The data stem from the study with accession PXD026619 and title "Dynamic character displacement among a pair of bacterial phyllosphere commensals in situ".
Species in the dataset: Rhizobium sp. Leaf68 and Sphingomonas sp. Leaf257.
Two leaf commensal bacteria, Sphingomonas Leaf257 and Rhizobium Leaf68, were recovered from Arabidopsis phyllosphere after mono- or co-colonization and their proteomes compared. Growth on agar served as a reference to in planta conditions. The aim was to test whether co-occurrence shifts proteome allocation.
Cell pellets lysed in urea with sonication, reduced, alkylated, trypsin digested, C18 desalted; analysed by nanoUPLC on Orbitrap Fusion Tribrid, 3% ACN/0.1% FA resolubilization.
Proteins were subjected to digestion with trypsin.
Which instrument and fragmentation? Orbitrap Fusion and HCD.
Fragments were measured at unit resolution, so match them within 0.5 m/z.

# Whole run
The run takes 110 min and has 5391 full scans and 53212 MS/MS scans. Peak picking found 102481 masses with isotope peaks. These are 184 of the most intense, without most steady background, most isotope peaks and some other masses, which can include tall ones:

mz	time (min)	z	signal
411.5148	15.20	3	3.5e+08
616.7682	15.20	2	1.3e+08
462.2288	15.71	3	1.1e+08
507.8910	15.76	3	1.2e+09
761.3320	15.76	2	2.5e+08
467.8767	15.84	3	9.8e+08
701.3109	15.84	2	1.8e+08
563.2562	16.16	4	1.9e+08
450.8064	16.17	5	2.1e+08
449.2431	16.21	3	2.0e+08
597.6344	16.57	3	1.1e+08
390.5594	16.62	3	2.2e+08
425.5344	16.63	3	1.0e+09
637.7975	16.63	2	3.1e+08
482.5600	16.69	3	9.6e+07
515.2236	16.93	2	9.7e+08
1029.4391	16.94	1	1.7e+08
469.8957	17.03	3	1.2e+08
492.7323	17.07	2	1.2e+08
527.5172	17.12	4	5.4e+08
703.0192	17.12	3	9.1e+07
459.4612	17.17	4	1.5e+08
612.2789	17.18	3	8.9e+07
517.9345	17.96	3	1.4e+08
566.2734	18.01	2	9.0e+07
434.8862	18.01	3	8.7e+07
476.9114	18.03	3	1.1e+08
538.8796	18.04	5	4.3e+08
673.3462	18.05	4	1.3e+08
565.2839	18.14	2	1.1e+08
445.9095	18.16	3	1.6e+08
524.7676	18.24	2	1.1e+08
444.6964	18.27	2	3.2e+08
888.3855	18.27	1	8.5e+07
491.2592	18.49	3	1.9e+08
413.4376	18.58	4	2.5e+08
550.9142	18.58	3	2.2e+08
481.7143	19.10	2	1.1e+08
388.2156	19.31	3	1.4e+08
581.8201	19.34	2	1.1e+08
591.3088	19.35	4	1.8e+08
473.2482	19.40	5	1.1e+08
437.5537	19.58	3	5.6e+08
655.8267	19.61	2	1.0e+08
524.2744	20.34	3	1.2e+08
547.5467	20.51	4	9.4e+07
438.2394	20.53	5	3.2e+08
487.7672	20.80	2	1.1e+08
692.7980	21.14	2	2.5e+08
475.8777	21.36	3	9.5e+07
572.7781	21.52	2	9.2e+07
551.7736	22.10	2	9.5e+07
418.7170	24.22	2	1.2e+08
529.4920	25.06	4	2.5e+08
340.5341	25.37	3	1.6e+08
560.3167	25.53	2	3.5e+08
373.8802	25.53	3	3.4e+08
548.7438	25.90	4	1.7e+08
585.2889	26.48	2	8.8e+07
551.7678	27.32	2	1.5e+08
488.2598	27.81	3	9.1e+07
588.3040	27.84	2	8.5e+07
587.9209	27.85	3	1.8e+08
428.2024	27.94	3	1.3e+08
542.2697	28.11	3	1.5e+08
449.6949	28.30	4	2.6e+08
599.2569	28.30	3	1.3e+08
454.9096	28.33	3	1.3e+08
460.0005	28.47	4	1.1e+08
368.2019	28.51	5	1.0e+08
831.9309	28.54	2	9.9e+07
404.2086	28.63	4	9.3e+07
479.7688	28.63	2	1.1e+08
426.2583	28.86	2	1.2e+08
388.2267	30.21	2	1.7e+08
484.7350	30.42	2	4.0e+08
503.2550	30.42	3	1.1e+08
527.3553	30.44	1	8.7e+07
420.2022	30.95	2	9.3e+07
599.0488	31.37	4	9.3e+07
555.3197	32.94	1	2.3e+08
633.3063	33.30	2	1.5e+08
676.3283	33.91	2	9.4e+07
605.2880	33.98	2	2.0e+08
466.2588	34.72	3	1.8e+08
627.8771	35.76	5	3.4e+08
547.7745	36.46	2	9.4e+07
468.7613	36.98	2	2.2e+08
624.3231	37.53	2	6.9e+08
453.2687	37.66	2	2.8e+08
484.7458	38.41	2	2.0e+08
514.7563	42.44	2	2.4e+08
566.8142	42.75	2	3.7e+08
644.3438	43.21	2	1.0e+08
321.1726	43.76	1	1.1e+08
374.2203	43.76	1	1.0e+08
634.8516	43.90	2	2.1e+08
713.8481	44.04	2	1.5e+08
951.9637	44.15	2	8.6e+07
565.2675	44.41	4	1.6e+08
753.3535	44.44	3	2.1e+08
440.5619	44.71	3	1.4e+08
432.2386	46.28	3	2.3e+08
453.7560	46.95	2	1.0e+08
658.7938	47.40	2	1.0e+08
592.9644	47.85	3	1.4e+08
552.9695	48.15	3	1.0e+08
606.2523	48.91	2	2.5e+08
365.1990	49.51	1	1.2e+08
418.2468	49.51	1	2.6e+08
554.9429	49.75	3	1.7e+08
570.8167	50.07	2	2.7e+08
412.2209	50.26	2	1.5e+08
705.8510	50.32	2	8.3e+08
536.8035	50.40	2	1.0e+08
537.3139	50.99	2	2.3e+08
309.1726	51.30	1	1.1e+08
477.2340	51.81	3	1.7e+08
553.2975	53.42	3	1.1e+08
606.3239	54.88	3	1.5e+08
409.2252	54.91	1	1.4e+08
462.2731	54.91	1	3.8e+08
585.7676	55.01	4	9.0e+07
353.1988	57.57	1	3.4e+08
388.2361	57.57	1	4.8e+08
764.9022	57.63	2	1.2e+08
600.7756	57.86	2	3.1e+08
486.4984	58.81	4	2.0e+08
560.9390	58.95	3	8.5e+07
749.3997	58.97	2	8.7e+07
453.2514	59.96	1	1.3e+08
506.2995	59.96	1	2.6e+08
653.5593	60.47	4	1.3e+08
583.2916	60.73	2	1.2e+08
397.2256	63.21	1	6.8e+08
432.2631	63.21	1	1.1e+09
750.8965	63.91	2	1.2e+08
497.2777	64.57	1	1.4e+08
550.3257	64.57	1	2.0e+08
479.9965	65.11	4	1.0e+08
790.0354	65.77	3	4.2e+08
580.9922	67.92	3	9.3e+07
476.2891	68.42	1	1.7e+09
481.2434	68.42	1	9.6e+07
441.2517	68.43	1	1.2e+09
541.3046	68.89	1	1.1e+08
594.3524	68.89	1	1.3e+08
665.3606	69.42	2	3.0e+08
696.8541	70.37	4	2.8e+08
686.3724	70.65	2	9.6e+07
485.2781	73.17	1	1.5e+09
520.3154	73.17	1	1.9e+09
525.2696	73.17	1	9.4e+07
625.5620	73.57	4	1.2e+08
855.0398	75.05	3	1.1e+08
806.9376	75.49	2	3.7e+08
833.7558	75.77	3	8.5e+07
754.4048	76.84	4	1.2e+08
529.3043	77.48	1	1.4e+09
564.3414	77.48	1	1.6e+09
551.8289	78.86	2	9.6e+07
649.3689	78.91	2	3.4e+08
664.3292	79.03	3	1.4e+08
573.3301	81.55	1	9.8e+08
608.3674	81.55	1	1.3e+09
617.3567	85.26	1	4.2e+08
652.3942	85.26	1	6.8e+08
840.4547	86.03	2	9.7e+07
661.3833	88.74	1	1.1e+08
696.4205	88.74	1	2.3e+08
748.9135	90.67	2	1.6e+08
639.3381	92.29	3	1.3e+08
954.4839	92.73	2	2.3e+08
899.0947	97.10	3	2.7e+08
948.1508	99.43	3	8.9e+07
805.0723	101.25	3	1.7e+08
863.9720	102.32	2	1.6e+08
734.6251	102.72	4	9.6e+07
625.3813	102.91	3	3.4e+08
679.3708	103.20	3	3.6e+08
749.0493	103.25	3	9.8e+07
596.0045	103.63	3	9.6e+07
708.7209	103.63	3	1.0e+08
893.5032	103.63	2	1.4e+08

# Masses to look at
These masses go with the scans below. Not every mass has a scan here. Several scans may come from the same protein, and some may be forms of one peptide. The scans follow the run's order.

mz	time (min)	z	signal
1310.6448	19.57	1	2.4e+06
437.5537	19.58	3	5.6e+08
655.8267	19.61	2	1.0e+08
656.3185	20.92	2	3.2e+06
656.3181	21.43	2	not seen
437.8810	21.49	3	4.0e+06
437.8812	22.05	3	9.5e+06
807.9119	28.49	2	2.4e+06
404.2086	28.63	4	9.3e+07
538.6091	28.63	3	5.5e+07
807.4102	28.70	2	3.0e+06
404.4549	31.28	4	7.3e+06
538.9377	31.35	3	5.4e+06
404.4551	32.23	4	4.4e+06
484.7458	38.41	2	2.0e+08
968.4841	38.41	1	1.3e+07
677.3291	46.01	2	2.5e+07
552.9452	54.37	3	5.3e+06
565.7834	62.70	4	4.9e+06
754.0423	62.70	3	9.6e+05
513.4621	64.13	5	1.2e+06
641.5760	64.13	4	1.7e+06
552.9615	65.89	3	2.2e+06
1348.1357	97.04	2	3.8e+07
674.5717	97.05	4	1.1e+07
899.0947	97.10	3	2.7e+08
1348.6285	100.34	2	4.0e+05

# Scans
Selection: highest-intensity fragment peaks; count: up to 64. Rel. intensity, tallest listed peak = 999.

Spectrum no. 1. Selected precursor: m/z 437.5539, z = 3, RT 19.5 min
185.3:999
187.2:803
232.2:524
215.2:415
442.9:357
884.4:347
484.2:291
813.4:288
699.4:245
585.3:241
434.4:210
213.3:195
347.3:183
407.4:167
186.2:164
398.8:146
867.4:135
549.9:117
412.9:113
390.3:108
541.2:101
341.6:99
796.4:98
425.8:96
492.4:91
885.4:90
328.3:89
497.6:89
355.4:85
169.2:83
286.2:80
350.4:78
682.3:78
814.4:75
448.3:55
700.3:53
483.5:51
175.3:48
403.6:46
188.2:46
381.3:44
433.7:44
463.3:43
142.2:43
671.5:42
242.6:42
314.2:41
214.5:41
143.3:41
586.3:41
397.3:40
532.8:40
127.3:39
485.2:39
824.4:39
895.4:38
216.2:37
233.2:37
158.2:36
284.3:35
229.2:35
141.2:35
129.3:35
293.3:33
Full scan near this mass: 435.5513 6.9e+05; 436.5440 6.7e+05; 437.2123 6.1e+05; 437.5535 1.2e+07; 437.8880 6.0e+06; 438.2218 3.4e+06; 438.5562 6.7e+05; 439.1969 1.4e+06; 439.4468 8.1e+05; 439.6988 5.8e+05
Rank 1: LVDVANNTHDGR, 0.99
Ion assignments:
175.3 y1+
232.2 y2+
347.3 y3+
484.2 y4+
585.3 y5+
293.3 y5++
699.4 y6+
350.4 y6++
813.4 y7+
407.4 y7++
884.4 y8+
442.9 y8++
492.4 y9++
549.9 y10++
213.3 b2+
328.3 b3+
158.2 y1-NH3+
215.2 y2-NH3+
682.3 y6-NH3+
796.4 y7-NH3+
867.4 y8-NH3+
185.3 a2+
485.2 y4+ isotope
586.3 y5+ isotope
700.3 y6+ isotope
814.4 y7+ isotope
885.4 y8+ isotope

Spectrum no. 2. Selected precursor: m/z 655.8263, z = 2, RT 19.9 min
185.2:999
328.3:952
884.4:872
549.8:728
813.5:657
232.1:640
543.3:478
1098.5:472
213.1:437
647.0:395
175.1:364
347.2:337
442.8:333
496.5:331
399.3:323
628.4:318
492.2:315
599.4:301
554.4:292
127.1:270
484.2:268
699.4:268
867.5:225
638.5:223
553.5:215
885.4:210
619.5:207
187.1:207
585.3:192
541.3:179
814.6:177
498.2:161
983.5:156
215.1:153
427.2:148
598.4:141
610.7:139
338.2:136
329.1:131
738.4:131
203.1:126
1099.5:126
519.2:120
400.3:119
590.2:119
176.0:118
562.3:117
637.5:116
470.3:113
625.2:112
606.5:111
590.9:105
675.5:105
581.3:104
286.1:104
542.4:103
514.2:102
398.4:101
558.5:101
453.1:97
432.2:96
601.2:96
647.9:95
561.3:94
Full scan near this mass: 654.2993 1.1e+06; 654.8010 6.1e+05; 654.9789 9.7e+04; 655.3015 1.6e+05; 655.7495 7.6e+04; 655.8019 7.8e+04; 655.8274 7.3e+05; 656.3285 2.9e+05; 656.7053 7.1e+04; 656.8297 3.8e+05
The same neutral mass as scan 1, in a different charge state and at about the same time. The peaks in common include that scan's y4+, y5+, y6+, y7+, y8+, y8++, y9++ and y10++.
Rank 1: LVDVANNTHDGR, 0.99
Ion assignments:
175.1 y1+
232.1 y2+
347.2 y3+
484.2 y4+
585.3 y5+
699.4 y6+
813.5 y7+
884.4 y8+
442.8 y8++
983.5 y9+
492.2 y9++
1098.5 y10+
549.8 y10++
599.4 y11++
213.1 b2+
328.3 b3+
427.2 b4+
498.2 b5+
185.2 a2+
399.3 a4+
470.3 a5+
647.0 precursor-H2O++
814.6 y7+ isotope
885.4 y8+ isotope
1099.5 y10+ isotope

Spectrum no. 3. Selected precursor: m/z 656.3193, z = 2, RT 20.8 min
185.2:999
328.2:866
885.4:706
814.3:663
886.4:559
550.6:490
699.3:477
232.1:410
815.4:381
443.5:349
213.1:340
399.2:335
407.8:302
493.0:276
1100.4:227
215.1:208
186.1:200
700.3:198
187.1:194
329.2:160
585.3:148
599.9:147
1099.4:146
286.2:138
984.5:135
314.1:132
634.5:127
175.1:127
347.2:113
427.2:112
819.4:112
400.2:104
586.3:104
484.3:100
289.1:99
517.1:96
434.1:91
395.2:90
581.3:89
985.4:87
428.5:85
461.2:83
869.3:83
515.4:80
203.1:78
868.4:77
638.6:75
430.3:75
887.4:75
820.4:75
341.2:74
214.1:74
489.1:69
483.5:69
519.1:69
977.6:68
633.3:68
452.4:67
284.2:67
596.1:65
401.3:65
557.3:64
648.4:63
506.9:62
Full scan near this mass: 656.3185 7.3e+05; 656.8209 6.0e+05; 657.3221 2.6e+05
Relative to scan 1, this peptide measures about 0.98 Da heavier. The peaks in common include that scan's b3+, y1+, y2+, y3+, y4+, y5+, y6+ and y7++.
Rank 1: LVDVAN[+0.9840]NTHDGR, 0.65; or LVDVANN[+0.9840]THDGR, 0.35
The doubt is over which residue is modified.
Ion assignments (top candidate):
175.1 y1+
232.1 y2+
347.2 y3+
484.3 y4+
585.3 y5+
699.3 y6+
814.3 y7+
407.8 y7++
885.4 y8+
443.5 y8++
984.5 y9+
493.0 y9++
1099.4 y10+
550.6 y10++
599.9 y11++
213.1 b2+
328.2 b3+
427.2 b4+
215.1 y2-NH3+
341.2 y6-H2O++
868.4 y8-NH3+
185.2 a2+
700.3 y6+ isotope
815.4 y7+ isotope
985.4 y9+ isotope

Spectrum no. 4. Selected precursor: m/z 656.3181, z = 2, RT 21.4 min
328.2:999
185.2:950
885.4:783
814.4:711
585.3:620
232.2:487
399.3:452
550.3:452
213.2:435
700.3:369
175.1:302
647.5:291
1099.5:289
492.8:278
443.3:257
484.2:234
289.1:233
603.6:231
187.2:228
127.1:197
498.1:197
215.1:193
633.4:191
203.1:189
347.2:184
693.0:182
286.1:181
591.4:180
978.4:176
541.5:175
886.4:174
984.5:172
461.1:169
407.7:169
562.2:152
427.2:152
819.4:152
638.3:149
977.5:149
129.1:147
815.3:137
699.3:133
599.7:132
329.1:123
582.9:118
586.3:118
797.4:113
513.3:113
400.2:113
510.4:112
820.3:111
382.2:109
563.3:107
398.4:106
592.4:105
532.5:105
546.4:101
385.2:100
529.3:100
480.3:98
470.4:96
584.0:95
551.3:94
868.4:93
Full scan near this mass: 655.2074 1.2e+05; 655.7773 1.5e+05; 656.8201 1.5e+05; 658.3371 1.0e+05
Against scan 1, this peptide measures about 0.98 Da heavier. Shared peaks include scan 1's y2+, y3+, y4+, y5+, y7++, y8++, y9++ and y10++.
Rank 1: LVDVANN[+0.9840]THDGR, 0.80; or LVDVAN[+0.9840]NTHDGR, 0.15
The doubt is over which residue is modified.
Ion assignments (top candidate):
175.1 y1+
232.2 y2+
347.2 y3+
484.2 y4+
585.3 y5+
700.3 y6+
814.4 y7+
407.7 y7++
885.4 y8+
443.3 y8++
984.5 y9+
492.8 y9++
1099.5 y10+
550.3 y10++
213.2 b2+
328.2 b3+
427.2 b4+
215.1 y2-NH3+
480.3 b5-H2O+
185.2 a2+
399.3 a4+
470.4 a5+
699.3 a7+
647.5 precursor-H2O++
586.3 y5+ isotope
815.3 y7+ isotope
886.4 y8+ isotope

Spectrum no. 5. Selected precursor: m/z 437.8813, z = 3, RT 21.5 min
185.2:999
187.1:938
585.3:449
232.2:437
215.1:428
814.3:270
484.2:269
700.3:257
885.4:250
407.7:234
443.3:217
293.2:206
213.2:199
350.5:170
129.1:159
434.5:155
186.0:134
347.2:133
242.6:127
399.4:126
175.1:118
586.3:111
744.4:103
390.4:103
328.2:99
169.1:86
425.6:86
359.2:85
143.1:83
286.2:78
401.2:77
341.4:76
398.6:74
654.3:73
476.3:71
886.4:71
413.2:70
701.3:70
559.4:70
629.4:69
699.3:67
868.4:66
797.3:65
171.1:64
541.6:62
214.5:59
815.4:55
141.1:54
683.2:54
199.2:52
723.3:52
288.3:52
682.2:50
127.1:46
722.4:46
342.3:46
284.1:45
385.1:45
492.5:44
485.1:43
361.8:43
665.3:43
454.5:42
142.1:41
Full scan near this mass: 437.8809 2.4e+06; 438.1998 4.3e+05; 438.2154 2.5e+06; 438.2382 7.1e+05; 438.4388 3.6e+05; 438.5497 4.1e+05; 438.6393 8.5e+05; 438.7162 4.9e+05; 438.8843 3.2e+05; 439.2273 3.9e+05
Compared with scan 1, the neutral mass is about 0.98 Da heavier. Recurring here: scan 1's y2+, y3+, y4+, y5+, y5++, y6++, y7++ and y8++.
Rank 1: LVDVANN[+0.9840]THDGR, 0.90; or LVDVAN[+0.9840]NTHDGR, 0.05
The doubt is over which residue is modified.
Ion assignments (top candidate):
175.1 y1+
232.2 y2+
347.2 y3+
484.2 y4+
242.6 y4++
585.3 y5+
293.2 y5++
700.3 y6+
350.5 y6++
814.3 y7+
407.7 y7++
885.4 y8+
443.3 y8++
213.2 b2+
328.2 b3+
215.1 y2-NH3+
683.2 y6-NH3+
797.3 y7-NH3+
868.4 y8-NH3+
185.2 a2+
485.1 y4+ isotope
586.3 y5+ isotope
701.3 y6+ isotope
815.4 y7+ isotope
886.4 y8+ isotope

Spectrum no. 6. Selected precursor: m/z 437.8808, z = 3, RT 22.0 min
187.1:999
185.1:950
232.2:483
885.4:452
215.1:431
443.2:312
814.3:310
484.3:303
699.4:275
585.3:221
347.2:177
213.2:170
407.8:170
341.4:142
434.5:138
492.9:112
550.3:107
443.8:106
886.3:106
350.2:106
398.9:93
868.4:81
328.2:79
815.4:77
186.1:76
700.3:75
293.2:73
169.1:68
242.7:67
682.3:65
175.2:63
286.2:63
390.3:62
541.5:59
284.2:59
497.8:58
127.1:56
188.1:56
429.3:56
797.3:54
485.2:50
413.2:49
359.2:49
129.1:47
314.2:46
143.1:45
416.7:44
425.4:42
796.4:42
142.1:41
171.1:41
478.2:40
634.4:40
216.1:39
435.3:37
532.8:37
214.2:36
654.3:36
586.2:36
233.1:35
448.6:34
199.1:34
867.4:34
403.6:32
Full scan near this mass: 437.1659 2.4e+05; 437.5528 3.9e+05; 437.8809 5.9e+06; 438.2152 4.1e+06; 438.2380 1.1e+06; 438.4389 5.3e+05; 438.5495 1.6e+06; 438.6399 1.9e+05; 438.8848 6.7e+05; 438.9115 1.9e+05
The same precursor as scan 5. A modification may sit on another residue here, which would move the fragments between the two sites. Shared peaks include scan 5's y4++, y5+, y5++, y6++, y7+, y7++, y8+ and y8++.
Rank 1: LVDVAN[+0.9840]NTHDGR, 0.75; or LVDVANN[+0.9840]THDGR, 0.15
The doubt is over which residue is modified.
Ion assignments (top candidate):
175.2 y1+
232.2 y2+
347.2 y3+
484.3 y4+
242.7 y4++
585.3 y5+
293.2 y5++
699.4 y6+
350.2 y6++
814.3 y7+
407.8 y7++
885.4 y8+
443.2 y8++
492.9 y9++
550.3 y10++
213.2 b2+
328.2 b3+
215.1 y2-NH3+
682.3 y6-NH3+
796.4 y7-H2O+
868.4 y8-NH3+
185.1 a2+
485.2 y4+ isotope
586.2 y5+ isotope
700.3 y6+ isotope
815.4 y7+ isotope
886.3 y8+ isotope

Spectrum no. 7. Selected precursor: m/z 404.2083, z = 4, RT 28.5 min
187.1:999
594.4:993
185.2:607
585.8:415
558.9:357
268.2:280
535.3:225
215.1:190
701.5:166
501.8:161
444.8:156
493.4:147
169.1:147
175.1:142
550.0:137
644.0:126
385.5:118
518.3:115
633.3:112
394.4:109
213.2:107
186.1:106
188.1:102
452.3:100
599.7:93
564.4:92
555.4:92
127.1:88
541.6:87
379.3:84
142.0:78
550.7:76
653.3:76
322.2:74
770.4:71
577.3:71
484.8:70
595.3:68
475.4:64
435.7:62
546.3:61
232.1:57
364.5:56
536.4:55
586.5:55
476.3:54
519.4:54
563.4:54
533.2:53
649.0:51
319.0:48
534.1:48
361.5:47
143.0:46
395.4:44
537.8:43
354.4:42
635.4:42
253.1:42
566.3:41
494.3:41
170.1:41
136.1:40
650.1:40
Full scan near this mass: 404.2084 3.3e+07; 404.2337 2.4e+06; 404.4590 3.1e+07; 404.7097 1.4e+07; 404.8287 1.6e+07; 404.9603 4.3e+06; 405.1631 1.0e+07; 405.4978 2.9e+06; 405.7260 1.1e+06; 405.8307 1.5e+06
Relative to scan 1, this peptide measures about 303.16 Da heavier. Recurring here: that scan's b2+ and y1+. Moved by the same mass, divided by the ion's charge: that scan's y2+ to 535.3 (y4+ here), y5++ to 444.8 (y7++ here), y6++ to 501.8 (y8++ here), y7++ to 558.9 (y9++ here), y8++ to 594.4 (y10++ here).
Rank 1: LVDVANNTHDGRFR, 0.99
Ion assignments:
175.1 y1+
322.2 y2+
535.3 y4+
268.2 y4++
394.4 y6++
444.8 y7++
501.8 y8++
558.9 y9++
594.4 y10++
644.0 y11++
701.5 y12++
213.2 b2+
518.3 y4-NH3+
633.3 y5-NH3+
770.4 y6-NH3+
185.2 a2+
536.4 y4+ isotope

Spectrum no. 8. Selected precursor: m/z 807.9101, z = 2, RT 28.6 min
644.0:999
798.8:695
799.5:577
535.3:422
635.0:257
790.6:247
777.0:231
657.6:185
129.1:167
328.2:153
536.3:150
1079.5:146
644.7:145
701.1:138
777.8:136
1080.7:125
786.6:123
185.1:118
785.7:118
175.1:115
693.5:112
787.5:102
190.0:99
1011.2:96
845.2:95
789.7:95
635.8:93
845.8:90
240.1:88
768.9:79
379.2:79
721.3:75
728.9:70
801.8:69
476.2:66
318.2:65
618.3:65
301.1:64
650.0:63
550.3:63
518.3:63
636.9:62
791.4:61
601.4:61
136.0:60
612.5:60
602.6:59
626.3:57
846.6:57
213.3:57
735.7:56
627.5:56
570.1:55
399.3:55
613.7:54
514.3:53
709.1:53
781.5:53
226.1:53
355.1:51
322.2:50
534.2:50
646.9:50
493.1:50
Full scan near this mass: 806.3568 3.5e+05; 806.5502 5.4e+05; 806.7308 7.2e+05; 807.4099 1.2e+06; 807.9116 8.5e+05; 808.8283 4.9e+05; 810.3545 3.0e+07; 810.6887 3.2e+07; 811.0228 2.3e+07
Rank 1: LVDVANNTHDGRFR picked at isotope +1, 0.99
Ion assignments:
175.1 y1+
322.2 y2+
535.3 y4+
644.0 y11++
213.3 b2+
328.2 b3+
1079.5 b10+
518.3 y4-NH3+
635.0 y11-H2O++
185.1 a2+
399.3 a4+
798.8 precursor-H2O++
536.3 y4+ isotope
1080.7 b10+ isotope

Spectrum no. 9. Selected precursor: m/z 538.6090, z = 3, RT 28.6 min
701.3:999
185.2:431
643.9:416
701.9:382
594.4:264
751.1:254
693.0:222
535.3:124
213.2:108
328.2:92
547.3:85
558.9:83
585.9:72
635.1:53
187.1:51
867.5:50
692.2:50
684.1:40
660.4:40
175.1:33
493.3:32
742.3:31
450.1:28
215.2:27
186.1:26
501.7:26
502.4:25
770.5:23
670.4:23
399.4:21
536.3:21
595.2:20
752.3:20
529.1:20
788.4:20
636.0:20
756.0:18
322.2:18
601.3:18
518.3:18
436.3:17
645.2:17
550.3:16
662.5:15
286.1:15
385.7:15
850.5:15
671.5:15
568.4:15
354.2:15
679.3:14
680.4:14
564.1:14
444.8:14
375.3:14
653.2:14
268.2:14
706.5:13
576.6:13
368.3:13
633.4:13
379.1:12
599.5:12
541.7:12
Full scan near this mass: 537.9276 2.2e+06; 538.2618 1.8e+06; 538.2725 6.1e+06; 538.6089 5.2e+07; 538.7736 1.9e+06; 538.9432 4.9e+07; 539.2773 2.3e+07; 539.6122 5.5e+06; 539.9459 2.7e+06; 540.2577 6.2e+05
Same neutral mass as scan 7, in a different charge state and at about the same time. Recurring here: scan 7's b2+, y1+, y4+, y8++, y9++, y11++ and y12++.
Rank 1: LVDVANNTHDGRFR, 0.99
Ion assignments:
175.1 y1+
535.3 y4+
501.7 y8++
558.9 y9++
643.9 y11++
701.3 y12++
751.1 y13++
213.2 b2+
328.2 b3+
185.2 a2+
594.4 y10++ or b6-H2O+
536.3 y4+ isotope

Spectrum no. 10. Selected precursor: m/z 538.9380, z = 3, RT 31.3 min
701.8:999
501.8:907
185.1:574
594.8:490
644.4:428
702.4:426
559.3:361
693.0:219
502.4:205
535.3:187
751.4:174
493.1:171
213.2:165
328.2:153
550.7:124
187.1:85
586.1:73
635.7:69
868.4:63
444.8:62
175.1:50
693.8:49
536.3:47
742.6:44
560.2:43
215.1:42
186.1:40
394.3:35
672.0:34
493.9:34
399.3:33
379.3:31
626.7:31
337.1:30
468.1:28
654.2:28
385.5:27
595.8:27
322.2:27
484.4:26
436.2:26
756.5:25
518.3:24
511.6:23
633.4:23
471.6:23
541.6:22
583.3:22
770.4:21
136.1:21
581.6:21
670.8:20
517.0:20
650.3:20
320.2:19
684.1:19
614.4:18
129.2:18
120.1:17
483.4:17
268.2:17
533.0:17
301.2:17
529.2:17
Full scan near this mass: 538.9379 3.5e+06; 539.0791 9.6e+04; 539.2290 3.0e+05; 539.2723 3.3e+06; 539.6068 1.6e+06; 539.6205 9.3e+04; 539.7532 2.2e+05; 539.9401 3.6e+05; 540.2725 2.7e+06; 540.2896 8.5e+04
Compared with scan 9, the neutral mass is about 0.99 Da heavier. Shared peaks include scan 9's b2+, b3+, y1+, y4+, y8++, y9++, y11++ and y13++.
Rank 1: LVDVAN[+0.9840]NTHDGRFR, 0.70; or LVDVANN[+0.9840]THDGRFR, 0.25
The doubt is over which residue is modified.
Ion assignments (top candidate):
175.1 y1+
322.2 y2+
535.3 y4+
444.8 y7++
501.8 y8++
559.3 y9++
594.8 y10++
644.4 y11++
701.8 y12++
751.4 y13++
213.2 b2+
328.2 b3+
518.3 y4-NH3+
633.4 y5-NH3+
693.0 y12-H2O++
185.1 a2+
493.1 y8-H2O++ or y8-NH3++
550.7 y9-NH3++ or y9-H2O++
536.3 y4+ isotope

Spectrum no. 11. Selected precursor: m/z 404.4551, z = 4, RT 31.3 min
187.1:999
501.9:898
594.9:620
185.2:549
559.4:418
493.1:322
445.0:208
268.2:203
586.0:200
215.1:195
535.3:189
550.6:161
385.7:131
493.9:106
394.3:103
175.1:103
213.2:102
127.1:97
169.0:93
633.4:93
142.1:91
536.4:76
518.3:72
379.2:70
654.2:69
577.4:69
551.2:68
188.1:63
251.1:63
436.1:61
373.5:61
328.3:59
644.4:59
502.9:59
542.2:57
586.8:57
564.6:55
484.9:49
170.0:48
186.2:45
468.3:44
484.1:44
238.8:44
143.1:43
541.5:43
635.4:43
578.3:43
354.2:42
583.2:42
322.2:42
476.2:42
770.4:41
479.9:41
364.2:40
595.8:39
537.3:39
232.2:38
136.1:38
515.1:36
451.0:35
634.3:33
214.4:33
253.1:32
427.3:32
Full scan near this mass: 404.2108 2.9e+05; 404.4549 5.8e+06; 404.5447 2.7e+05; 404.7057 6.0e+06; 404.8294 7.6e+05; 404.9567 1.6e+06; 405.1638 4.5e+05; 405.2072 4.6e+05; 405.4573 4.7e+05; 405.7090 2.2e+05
Against scan 9, this peptide measures about 0.99 Da heavier. The peaks in common include that scan's b2+, b3+, y1+, y4+, y8++ and y11++.
Rank 1: LVDVAN[+0.9840]NTHDGRFR, 0.60; or LVDVANN[+0.9840]THDGRFR, 0.35
The doubt is over which residue is modified.
Ion assignments (top candidate):
175.1 y1+
322.2 y2+
535.3 y4+
268.2 y4++
394.3 y6++
445.0 y7++
501.9 y8++
559.4 y9++
594.9 y10++
644.4 y11++
213.2 b2+
328.3 b3+
427.3 b4+
633.4 y5-NH3+
586.0 y10-H2O++
185.2 a2+
536.4 y4+ isotope
634.3 y5-NH3+ isotope

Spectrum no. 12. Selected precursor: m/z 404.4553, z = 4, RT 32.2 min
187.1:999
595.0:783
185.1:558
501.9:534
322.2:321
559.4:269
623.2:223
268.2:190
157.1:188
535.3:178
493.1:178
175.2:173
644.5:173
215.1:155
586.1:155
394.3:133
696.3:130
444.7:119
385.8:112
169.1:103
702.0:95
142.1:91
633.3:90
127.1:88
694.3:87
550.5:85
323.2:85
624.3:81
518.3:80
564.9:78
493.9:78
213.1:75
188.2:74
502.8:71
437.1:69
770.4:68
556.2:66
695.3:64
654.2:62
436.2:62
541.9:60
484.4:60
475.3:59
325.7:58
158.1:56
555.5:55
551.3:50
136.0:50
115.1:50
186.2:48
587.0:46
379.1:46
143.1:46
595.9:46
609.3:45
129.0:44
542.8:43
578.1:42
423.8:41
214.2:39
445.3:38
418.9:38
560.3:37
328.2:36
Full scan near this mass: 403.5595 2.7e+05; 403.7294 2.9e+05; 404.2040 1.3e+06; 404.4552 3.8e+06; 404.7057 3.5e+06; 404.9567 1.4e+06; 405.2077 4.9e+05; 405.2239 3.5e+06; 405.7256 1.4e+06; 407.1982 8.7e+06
Against scan 9, this peptide measures about 0.99 Da heavier. Shared peaks include that scan's b2+, b3+, y1+, y4+ and y8++.
Rank 1: LVDVAN[+0.9840]NTHDGRFR, 0.75; or LVDVANN[+0.9840]THDGRFR, 0.20
The doubt is over which residue is modified.
Ion assignments (top candidate):
175.2 y1+
322.2 y2+
535.3 y4+
268.2 y4++
394.3 y6++
444.7 y7++
501.9 y8++
559.4 y9++
595.0 y10++
644.5 y11++
702.0 y12++
213.1 b2+
328.2 b3+
157.1 y1-H2O+
633.3 y5-NH3+
770.4 y6-NH3+
550.5 y9-H2O++
185.1 a2+

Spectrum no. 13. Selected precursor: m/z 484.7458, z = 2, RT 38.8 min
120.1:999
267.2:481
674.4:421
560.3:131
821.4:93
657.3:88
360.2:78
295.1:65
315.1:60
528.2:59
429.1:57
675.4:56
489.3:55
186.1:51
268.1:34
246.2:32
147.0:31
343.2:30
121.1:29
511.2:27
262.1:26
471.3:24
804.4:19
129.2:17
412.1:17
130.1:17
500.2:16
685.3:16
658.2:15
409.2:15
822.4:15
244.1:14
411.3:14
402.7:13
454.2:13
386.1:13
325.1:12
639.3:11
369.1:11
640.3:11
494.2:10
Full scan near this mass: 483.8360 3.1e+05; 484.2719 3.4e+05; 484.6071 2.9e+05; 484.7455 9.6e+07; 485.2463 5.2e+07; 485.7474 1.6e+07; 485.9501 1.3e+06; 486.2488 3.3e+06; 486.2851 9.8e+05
Rank 1: FFNAENVK, 0.99
Ion assignments:
147.0 y1+
246.2 y2+
360.2 y3+
489.3 y4+
560.3 y5+
674.4 y6+
821.4 y7+
295.1 b2+
343.2 y3-NH3+
471.3 y4-H2O+
657.3 y6-NH3+
267.2 a2+
658.2 y6-NH3+ isotope
675.4 y6+ isotope

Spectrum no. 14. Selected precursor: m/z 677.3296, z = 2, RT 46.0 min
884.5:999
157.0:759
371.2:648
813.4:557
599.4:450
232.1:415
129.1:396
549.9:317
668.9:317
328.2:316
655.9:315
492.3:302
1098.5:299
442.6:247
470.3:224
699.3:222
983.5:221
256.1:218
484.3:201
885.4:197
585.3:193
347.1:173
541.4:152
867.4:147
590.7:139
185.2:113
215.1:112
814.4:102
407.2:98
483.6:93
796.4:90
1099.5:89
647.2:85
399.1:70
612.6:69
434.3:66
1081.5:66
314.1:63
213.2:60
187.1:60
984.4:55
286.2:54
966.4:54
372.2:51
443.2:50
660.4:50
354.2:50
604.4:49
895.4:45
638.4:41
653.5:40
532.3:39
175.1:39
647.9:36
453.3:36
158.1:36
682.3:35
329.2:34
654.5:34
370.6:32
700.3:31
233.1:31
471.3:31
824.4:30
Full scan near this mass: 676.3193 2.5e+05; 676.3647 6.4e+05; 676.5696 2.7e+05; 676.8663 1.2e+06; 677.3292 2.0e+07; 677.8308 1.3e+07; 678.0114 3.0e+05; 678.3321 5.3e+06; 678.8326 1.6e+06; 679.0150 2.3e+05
Compared with scan 1, this peptide measures about 43.00 Da heavier. The peaks in common include that scan's y5+, y6+, y7+, y7++, y8+, y8++, y9++ and y10++. Shifted by that mass: that scan's b2+ to 256.1, b3+ to 371.2.
Rank 1: [+43.0058]-LVDVANNTHDGR, 0.85; or none of these, 0.15
Ion assignments:
175.1 y1+
232.1 y2+
347.1 y3+
484.3 y4+
585.3 y5+
699.3 y6+
813.4 y7+
407.2 y7++
884.5 y8+
442.6 y8++
983.5 y9+
492.3 y9++
1098.5 y10+
549.9 y10++
599.4 y11++
157.0 b1+
256.1 b2+
371.2 b3+
470.3 b4+
541.4 b5+
215.1 y2-NH3+
682.3 y6-NH3+
796.4 y7-NH3+
867.4 y8-NH3+
966.4 y9-NH3+
1081.5 y10-NH3+
354.2 b3-NH3+
453.3 b4-NH3+
638.4 b6-NH3+
129.1 a1+
372.2 b3+ isotope
471.3 b4+ isotope
700.3 y6+ isotope
814.4 y7+ isotope
885.4 y8+ isotope
984.4 y9+ isotope
1099.5 y10+ isotope

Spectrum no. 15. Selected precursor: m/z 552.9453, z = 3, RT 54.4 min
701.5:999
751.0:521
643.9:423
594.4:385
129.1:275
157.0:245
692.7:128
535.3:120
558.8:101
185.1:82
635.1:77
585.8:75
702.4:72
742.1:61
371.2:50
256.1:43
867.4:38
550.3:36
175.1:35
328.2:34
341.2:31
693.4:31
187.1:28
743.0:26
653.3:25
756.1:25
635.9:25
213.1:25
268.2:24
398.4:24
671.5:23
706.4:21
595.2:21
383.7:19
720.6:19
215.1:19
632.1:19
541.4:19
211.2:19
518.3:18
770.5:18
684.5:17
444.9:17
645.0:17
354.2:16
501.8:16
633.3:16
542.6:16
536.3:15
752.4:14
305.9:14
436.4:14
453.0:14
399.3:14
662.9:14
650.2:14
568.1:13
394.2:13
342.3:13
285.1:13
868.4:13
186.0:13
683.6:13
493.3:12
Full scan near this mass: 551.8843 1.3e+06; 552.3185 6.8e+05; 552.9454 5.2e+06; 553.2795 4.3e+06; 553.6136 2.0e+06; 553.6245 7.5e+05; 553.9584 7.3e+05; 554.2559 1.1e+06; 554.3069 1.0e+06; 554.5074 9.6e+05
Relative to scan 9, the neutral mass is about 43.01 Da heavier. Shared peaks include that scan's y1+, y4+, y9++, y11++, y12++ and y13++. Moved by the same mass: scan 9's b2+ to 256.1, b3+ to 371.2.
Rank 1: [+43.0058]-LVDVANNTHDGRFR, 0.85; or none of these, 0.15
Ion assignments:
175.1 y1+
535.3 y4+
268.2 y4++
558.8 y9++
594.4 y10++
643.9 y11++
701.5 y12++
751.0 y13++
157.0 b1+
256.1 b2+
371.2 b3+
129.1 a1+
692.7 y12-H2O++ or y12-NH3++
536.3 y4+ isotope

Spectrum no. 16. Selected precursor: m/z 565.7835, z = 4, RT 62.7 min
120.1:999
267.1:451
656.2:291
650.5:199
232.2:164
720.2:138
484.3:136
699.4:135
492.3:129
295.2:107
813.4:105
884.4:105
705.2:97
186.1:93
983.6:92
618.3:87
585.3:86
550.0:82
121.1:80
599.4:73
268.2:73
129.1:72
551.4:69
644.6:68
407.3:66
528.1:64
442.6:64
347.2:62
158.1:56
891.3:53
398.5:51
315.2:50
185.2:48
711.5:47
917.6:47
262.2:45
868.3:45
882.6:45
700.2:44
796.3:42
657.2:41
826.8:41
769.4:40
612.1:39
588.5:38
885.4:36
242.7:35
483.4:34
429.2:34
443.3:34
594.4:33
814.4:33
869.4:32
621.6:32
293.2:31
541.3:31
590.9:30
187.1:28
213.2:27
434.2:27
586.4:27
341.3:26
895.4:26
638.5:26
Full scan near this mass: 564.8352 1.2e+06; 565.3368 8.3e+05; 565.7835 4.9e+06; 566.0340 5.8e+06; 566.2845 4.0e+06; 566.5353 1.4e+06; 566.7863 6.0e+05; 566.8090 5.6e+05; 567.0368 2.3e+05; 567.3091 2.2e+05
Against scan 1, the neutral mass is about 949.47 Da heavier. Shared peaks include that scan's y3+, y4+, y5+, y6+, y7+, y8+, y9++ and y10++.
Rank 1: FFNAENVKLVDVANNTHDGR, 0.99
Ion assignments:
232.2 y2+
347.2 y3+
484.3 y4+
242.7 y4++
585.3 y5+
699.4 y6+
813.4 y7+
884.4 y8+
492.3 y9++
550.0 y10++
599.4 y11++
720.2 y13++
618.3 y17+++
295.2 b2+
267.1 a2+
656.2 y12++ or y18+++
705.2 b6-H2O+ or y19+++
983.6 y9+ or y18++
120.1 immonium F
586.4 y5+ isotope
700.2 y6+ isotope
814.4 y7+ isotope
885.4 y8+ isotope

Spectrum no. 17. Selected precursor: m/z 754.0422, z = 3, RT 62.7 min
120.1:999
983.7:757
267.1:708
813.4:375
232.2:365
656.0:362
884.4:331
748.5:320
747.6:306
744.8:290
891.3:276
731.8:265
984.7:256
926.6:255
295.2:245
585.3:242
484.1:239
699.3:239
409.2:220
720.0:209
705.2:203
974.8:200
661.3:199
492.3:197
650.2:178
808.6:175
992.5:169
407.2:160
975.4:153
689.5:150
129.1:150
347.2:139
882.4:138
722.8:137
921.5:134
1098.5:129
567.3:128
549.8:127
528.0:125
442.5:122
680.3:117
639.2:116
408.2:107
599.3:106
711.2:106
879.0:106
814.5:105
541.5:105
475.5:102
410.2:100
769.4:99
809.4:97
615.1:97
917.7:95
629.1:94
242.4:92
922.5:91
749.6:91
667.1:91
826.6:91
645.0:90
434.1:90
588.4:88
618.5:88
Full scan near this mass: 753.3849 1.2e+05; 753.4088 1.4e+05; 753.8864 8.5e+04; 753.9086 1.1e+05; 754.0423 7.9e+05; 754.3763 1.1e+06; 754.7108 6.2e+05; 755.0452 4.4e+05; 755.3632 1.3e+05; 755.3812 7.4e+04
The same neutral mass as scan 16, in a different charge state and at about the same time. Shared peaks include scan 16's y5+, y6+, y7+, y8+, y9++, y10++, y11++ and y13++.
Rank 1: FFNAENVKLVDVANNTHDGR, 0.99
Ion assignments:
232.2 y2+
347.2 y3+
484.1 y4+
585.3 y5+
699.3 y6+
813.4 y7+
884.4 y8+
492.3 y9++
1098.5 y10+
549.8 y10++
599.3 y11++
656.0 y12++
720.0 y13++
769.4 y14++
826.6 y15++
891.3 y16++
926.6 y17++
983.7 y18++
295.2 b2+
409.2 b3+
567.3 y5-H2O+
267.1 a2+
748.5 precursor-H2O+++
120.1 immonium F
814.5 y7+ isotope

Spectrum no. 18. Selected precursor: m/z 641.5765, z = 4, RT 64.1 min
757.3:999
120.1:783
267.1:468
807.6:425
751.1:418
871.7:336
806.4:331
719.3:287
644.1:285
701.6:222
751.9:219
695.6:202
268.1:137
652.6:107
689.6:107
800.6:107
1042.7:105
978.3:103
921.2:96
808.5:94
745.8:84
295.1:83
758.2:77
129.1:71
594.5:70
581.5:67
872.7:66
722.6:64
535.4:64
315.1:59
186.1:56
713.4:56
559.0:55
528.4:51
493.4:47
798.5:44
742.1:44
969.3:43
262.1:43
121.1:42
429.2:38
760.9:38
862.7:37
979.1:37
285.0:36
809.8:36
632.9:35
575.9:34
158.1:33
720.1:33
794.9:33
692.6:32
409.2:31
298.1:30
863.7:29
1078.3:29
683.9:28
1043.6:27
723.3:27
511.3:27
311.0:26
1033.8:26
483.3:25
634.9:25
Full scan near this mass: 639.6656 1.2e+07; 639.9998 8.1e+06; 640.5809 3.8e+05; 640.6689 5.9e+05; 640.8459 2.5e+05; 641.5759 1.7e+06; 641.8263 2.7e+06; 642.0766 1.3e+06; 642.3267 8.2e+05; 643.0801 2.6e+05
Against scan 16, this peptide measures about 303.17 Da heavier. Recurring here: scan 16's b2+. Shifted by that mass, divided by the ion's charge: that scan's y2+ to 535.4 (y4+ here), y9++ to 644.1 (y11++ here), y10++ to 701.6 (y12++ here), y11++ to 751.1 (y13++ here), y13++ to 871.7 (y15++ here).
Rank 1: FFNAENVKLVDVANNTHDGRFR, 0.99
Ion assignments:
535.4 y4+
644.1 y11++
701.6 y12++
751.1 y13++
807.6 y14++
871.7 y15++
921.2 y16++
978.3 y17++
652.6 y17+++
1042.7 y18++
695.6 y18+++
1078.3 y19++
719.3 y19+++
757.3 y20+++
806.4 y21+++
295.1 b2+
409.2 b3+
723.3 b6+
158.1 y1-NH3+
267.1 a2+
120.1 immonium F

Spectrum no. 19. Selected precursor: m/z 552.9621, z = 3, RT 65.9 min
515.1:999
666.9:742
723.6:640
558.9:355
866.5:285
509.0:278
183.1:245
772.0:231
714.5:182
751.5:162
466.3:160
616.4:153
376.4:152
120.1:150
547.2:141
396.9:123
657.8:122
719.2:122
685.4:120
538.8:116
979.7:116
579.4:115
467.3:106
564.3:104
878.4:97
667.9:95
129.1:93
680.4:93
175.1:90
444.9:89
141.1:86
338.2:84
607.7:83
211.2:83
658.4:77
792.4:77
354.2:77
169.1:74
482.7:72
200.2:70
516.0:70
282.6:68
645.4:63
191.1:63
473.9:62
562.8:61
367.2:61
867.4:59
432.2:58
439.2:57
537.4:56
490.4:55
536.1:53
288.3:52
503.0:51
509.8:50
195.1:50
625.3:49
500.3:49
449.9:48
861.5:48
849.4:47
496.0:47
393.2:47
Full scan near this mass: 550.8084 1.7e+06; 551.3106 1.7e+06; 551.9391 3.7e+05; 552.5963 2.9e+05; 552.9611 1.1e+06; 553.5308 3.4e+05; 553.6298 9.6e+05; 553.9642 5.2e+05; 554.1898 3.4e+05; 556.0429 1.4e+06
Rank 1: [+43.0058]-APLTDHIDATLKYR, 0.80; or none of these, 0.20
Ion assignments:
175.1 y1+
338.2 y2+
466.3 y3+
579.4 y4+
680.4 y5+
751.5 y6+
376.4 y6++
866.5 y7+
979.7 y8+
490.4 y8++
558.9 y9++
616.4 y10++
666.9 y11++
723.6 y12++
772.0 y13++
515.1 y13+++
849.4 y7-NH3+
714.5 y12-H2O++
547.2 precursor-H2O+++
867.4 y7+ isotope

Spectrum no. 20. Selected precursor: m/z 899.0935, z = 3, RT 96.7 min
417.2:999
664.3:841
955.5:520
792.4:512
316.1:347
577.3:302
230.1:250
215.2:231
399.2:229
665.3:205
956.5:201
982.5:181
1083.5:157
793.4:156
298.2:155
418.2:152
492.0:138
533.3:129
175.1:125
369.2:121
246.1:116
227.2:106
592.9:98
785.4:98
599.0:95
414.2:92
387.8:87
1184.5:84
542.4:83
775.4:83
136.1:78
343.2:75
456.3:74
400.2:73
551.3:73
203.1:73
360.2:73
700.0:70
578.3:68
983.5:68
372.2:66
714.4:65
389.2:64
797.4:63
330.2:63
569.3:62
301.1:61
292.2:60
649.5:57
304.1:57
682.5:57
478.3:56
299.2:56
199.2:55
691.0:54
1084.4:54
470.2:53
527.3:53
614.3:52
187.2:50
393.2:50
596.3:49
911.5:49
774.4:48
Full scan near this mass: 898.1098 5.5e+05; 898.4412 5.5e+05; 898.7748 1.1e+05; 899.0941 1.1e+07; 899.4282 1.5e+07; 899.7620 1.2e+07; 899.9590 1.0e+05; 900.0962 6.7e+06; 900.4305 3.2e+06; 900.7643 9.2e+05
Rank 1: SDITPEAASILDNAITQYQSC[+57.0215]GNAR, 0.99
Ion assignments:
175.1 y1+
246.1 y2+
360.2 y3+
577.3 y5+
664.3 y6+
792.4 y7+
955.5 y8+
478.3 y8++
1083.5 y9+
542.4 y9++
1184.5 y10+
592.9 y10++
203.1 b2+
316.1 b3+
714.4 b7+
785.4 b8+
700.0 b14++
343.2 y3-NH3+
774.4 y7-H2O+
775.4 y7-NH3+
982.5 y18-H2O++
298.2 b3-H2O+
691.0 b14-H2O++
389.2 a4+
399.2 b4-H2O+ or y4-H2O+
417.2 y4+ or b4+
136.1 immonium Y
578.3 y5+ isotope
665.3 y6+ isotope
793.4 y7+ isotope
956.5 y8+ isotope
1084.4 y9+ isotope

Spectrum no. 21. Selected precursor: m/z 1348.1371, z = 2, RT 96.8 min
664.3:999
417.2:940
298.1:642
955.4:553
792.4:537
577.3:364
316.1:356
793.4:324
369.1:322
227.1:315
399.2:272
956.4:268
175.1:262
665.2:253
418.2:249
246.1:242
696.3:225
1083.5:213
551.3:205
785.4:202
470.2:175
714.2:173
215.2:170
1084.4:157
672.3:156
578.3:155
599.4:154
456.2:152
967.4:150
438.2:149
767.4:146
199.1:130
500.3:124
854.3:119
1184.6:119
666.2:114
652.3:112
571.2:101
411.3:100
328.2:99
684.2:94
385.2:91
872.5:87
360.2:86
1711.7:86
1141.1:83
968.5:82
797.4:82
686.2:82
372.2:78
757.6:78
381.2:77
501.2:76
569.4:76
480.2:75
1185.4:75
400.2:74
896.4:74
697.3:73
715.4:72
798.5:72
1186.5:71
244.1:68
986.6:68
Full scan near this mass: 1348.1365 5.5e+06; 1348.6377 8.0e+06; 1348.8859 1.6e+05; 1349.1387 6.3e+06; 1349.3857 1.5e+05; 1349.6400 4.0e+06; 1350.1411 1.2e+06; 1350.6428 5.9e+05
Same neutral mass as scan 20, in a different charge state and at about the same time. Recurring here: scan 20's y2+, y3+, y5+, y6+, y7+, y8+, y9+ and y10+.
Rank 1: SDITPEAASILDNAITQYQSC[+57.0215]GNAR, 0.98
Ion assignments:
246.1 y2+
360.2 y3+
577.3 y5+
664.3 y6+
792.4 y7+
955.4 y8+
1083.5 y9+
1184.6 y10+
316.1 b3+
714.2 b7+
785.4 b8+
872.5 b9+
298.1 b3-H2O+
696.3 b7-H2O+
767.4 b8-H2O+
854.3 b9-H2O+
967.4 b10-H2O+
757.6 a8+
175.1 y1+ or a2+
399.2 b4-H2O+ or y4-H2O+
417.2 y4+ or b4+
578.3 y5+ isotope
665.2 y6+ isotope
715.4 b7+ isotope
793.4 y7+ isotope
956.4 y8+ isotope
968.5 b10-H2O+ isotope
1084.4 y9+ isotope
1185.4 y10+ isotope

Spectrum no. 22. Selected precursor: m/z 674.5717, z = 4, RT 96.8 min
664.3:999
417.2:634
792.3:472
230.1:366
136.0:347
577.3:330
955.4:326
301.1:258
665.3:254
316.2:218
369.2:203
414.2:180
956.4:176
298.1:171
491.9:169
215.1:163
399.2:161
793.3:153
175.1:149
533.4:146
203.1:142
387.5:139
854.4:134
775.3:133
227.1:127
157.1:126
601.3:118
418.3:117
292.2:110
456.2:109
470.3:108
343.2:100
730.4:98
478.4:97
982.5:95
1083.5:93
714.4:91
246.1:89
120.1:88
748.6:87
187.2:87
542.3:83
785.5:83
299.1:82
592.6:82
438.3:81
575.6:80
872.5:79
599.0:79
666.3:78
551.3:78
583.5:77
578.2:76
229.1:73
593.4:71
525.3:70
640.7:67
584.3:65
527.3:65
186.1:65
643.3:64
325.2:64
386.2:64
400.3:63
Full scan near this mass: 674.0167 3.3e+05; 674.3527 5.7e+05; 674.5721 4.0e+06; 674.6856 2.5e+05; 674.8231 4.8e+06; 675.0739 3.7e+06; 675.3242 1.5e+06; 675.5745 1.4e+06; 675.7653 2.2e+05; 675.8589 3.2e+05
Same neutral mass as scan 20, at another charge and at about the same time. The peaks in common include scan 20's y2+, y5+, y6+, y7+, y8+, y8++, y9+ and y9++.
Rank 1: SDITPEAASILDNAITQYQSC[+57.0215]GNAR, 0.99
Ion assignments:
175.1 y1+
246.1 y2+
577.3 y5+
664.3 y6+
792.3 y7+
955.4 y8+
478.4 y8++
1083.5 y9+
542.3 y9++
203.1 b2+
316.2 b3+
643.3 b6+
714.4 b7+
785.5 b8+
872.5 b9+
157.1 y1-H2O+
229.1 y2-NH3+
343.2 y3-NH3+
775.3 y7-NH3+
982.5 y18-H2O++
298.1 b3-H2O+
854.4 b9-H2O+
399.2 b4-H2O+ or y4-H2O+
417.2 y4+ or b4+
136.0 immonium Y
578.2 y5+ isotope
665.3 y6+ isotope
793.3 y7+ isotope
956.4 y8+ isotope

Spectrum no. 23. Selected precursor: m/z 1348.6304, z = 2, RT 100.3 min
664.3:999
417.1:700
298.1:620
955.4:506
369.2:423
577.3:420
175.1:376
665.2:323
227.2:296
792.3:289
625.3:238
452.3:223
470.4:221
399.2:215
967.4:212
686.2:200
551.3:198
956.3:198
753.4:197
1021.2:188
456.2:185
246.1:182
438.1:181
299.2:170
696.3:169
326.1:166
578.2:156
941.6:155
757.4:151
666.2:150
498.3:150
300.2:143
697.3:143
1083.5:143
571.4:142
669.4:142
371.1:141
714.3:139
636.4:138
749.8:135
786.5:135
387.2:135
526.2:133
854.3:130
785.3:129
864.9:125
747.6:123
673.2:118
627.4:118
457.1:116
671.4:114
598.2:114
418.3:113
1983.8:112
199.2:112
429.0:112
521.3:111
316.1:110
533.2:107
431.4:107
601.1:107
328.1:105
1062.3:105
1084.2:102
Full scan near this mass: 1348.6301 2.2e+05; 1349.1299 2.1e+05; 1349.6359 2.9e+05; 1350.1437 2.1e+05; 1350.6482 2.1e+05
Compared with scan 21, this peptide measures about 0.99 Da heavier. Recurring here: that scan's b7+, b8+, y2+, y5+, y6+, y7+, y8+ and y9+.
Rank 1: SDITPEAASILDN[+0.9840]AITQYQSC[+57.0215]GNAR, 0.55; or SDITPEAASILDNAITQYQSC[+57.0215]GN[+0.9840]AR, 0.20; or SDITPEAASILDNAITQ[+0.9840]YQSC[+57.0215]GNAR, 0.05; or none of these, 0.20
The doubt is over which residue is modified.
Ion assignments (top candidate):
175.1 y1+
246.1 y2+
577.3 y5+
664.3 y6+
792.3 y7+
955.4 y8+
1083.5 y9+
316.1 b3+
714.3 b7+
785.3 b8+
298.1 b3-H2O+
625.3 b6-H2O+
696.3 b7-H2O+
967.4 b10-H2O+
757.4 a8+
399.2 b4-H2O+ or y4-H2O+
417.1 y4+ or b4+
578.2 y5+ isotope
665.2 y6+ isotope
956.3 y8+ isotope

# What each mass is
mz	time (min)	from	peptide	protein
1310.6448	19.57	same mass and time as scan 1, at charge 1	LVDVANNTHDGR	OmpA family protein (A0ABU5LM94)
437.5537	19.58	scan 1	LVDVANNTHDGR	OmpA family protein (A0ABU5LM94)
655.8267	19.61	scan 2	LVDVANNTHDGR	OmpA family protein (A0ABU5LM94)
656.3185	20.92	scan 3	LVDVAN[+0.9840]NTHDGR (site uncertain)	OmpA family protein (A0ABU5LM94)
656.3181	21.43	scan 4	LVDVANN[+0.9840]THDGR (site uncertain)	OmpA family protein (A0ABU5LM94)
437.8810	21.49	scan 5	LVDVANN[+0.9840]THDGR (site uncertain)	OmpA family protein (A0ABU5LM94)
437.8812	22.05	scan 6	LVDVAN[+0.9840]NTHDGR (site uncertain)	OmpA family protein (A0ABU5LM94)
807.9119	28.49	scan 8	LVDVANNTHDGRFR picked at isotope +1	OmpA family protein (A0ABU5LM94)
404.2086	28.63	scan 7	LVDVANNTHDGRFR	OmpA family protein (A0ABU5LM94)
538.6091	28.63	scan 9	LVDVANNTHDGRFR	OmpA family protein (A0ABU5LM94)
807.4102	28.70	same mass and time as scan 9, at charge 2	LVDVANNTHDGRFR	OmpA family protein (A0ABU5LM94)
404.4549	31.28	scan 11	LVDVAN[+0.9840]NTHDGRFR (site uncertain)	OmpA family protein (A0ABU5LM94)
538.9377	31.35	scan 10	LVDVAN[+0.9840]NTHDGRFR (site uncertain)	OmpA family protein (A0ABU5LM94)
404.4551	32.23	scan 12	LVDVAN[+0.9840]NTHDGRFR (site uncertain)	OmpA family protein (A0ABU5LM94)
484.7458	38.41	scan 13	FFNAENVK	OmpA family protein (A0ABU5LM94)
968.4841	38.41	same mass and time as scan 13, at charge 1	FFNAENVK	OmpA family protein (A0ABU5LM94)
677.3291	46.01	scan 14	[+43.0058]-LVDVANNTHDGR	OmpA family protein (A0ABU5LM94)
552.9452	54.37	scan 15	[+43.0058]-LVDVANNTHDGRFR	OmpA family protein (A0ABU5LM94)
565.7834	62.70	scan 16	FFNAENVKLVDVANNTHDGR	OmpA family protein (A0ABU5LM94)
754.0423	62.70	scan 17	FFNAENVKLVDVANNTHDGR	OmpA family protein (A0ABU5LM94)
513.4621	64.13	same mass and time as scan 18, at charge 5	FFNAENVKLVDVANNTHDGRFR	OmpA family protein (A0ABU5LM94)
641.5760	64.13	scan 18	FFNAENVKLVDVANNTHDGRFR	OmpA family protein (A0ABU5LM94)
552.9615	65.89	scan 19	[+43.0058]-APLTDHIDATLKYR (uncertain)	OmpA family protein (A0ABU5LM94), if the peptide is right
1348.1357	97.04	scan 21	SDITPEAASILDNAITQYQSC[+57.0215]GNAR	OmpA family protein (A0ABU5LM94)
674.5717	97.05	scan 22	SDITPEAASILDNAITQYQSC[+57.0215]GNAR	OmpA family protein (A0ABU5LM94)
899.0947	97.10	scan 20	SDITPEAASILDNAITQYQSC[+57.0215]GNAR	OmpA family protein (A0ABU5LM94)
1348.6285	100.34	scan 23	SDITPEAASILDN[+0.9840]AITQYQSC[+57.0215]GNAR (site uncertain)	OmpA family protein (A0ABU5LM94)

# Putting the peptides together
- Scans 1, 2, 3, 4, 5, 6, 7, 8, 9, 10, 11, 12, 13, 14, 15, 16, 17, 18, 20, 21, 22 and 23: 6 peptides of OmpA family protein (N4G62_03365, A0ABU5LM94, Sphingomonas sanguinis). These scans cover residues 192-213 and 272-296 of its 375 residues. Scan 19 may belong here too.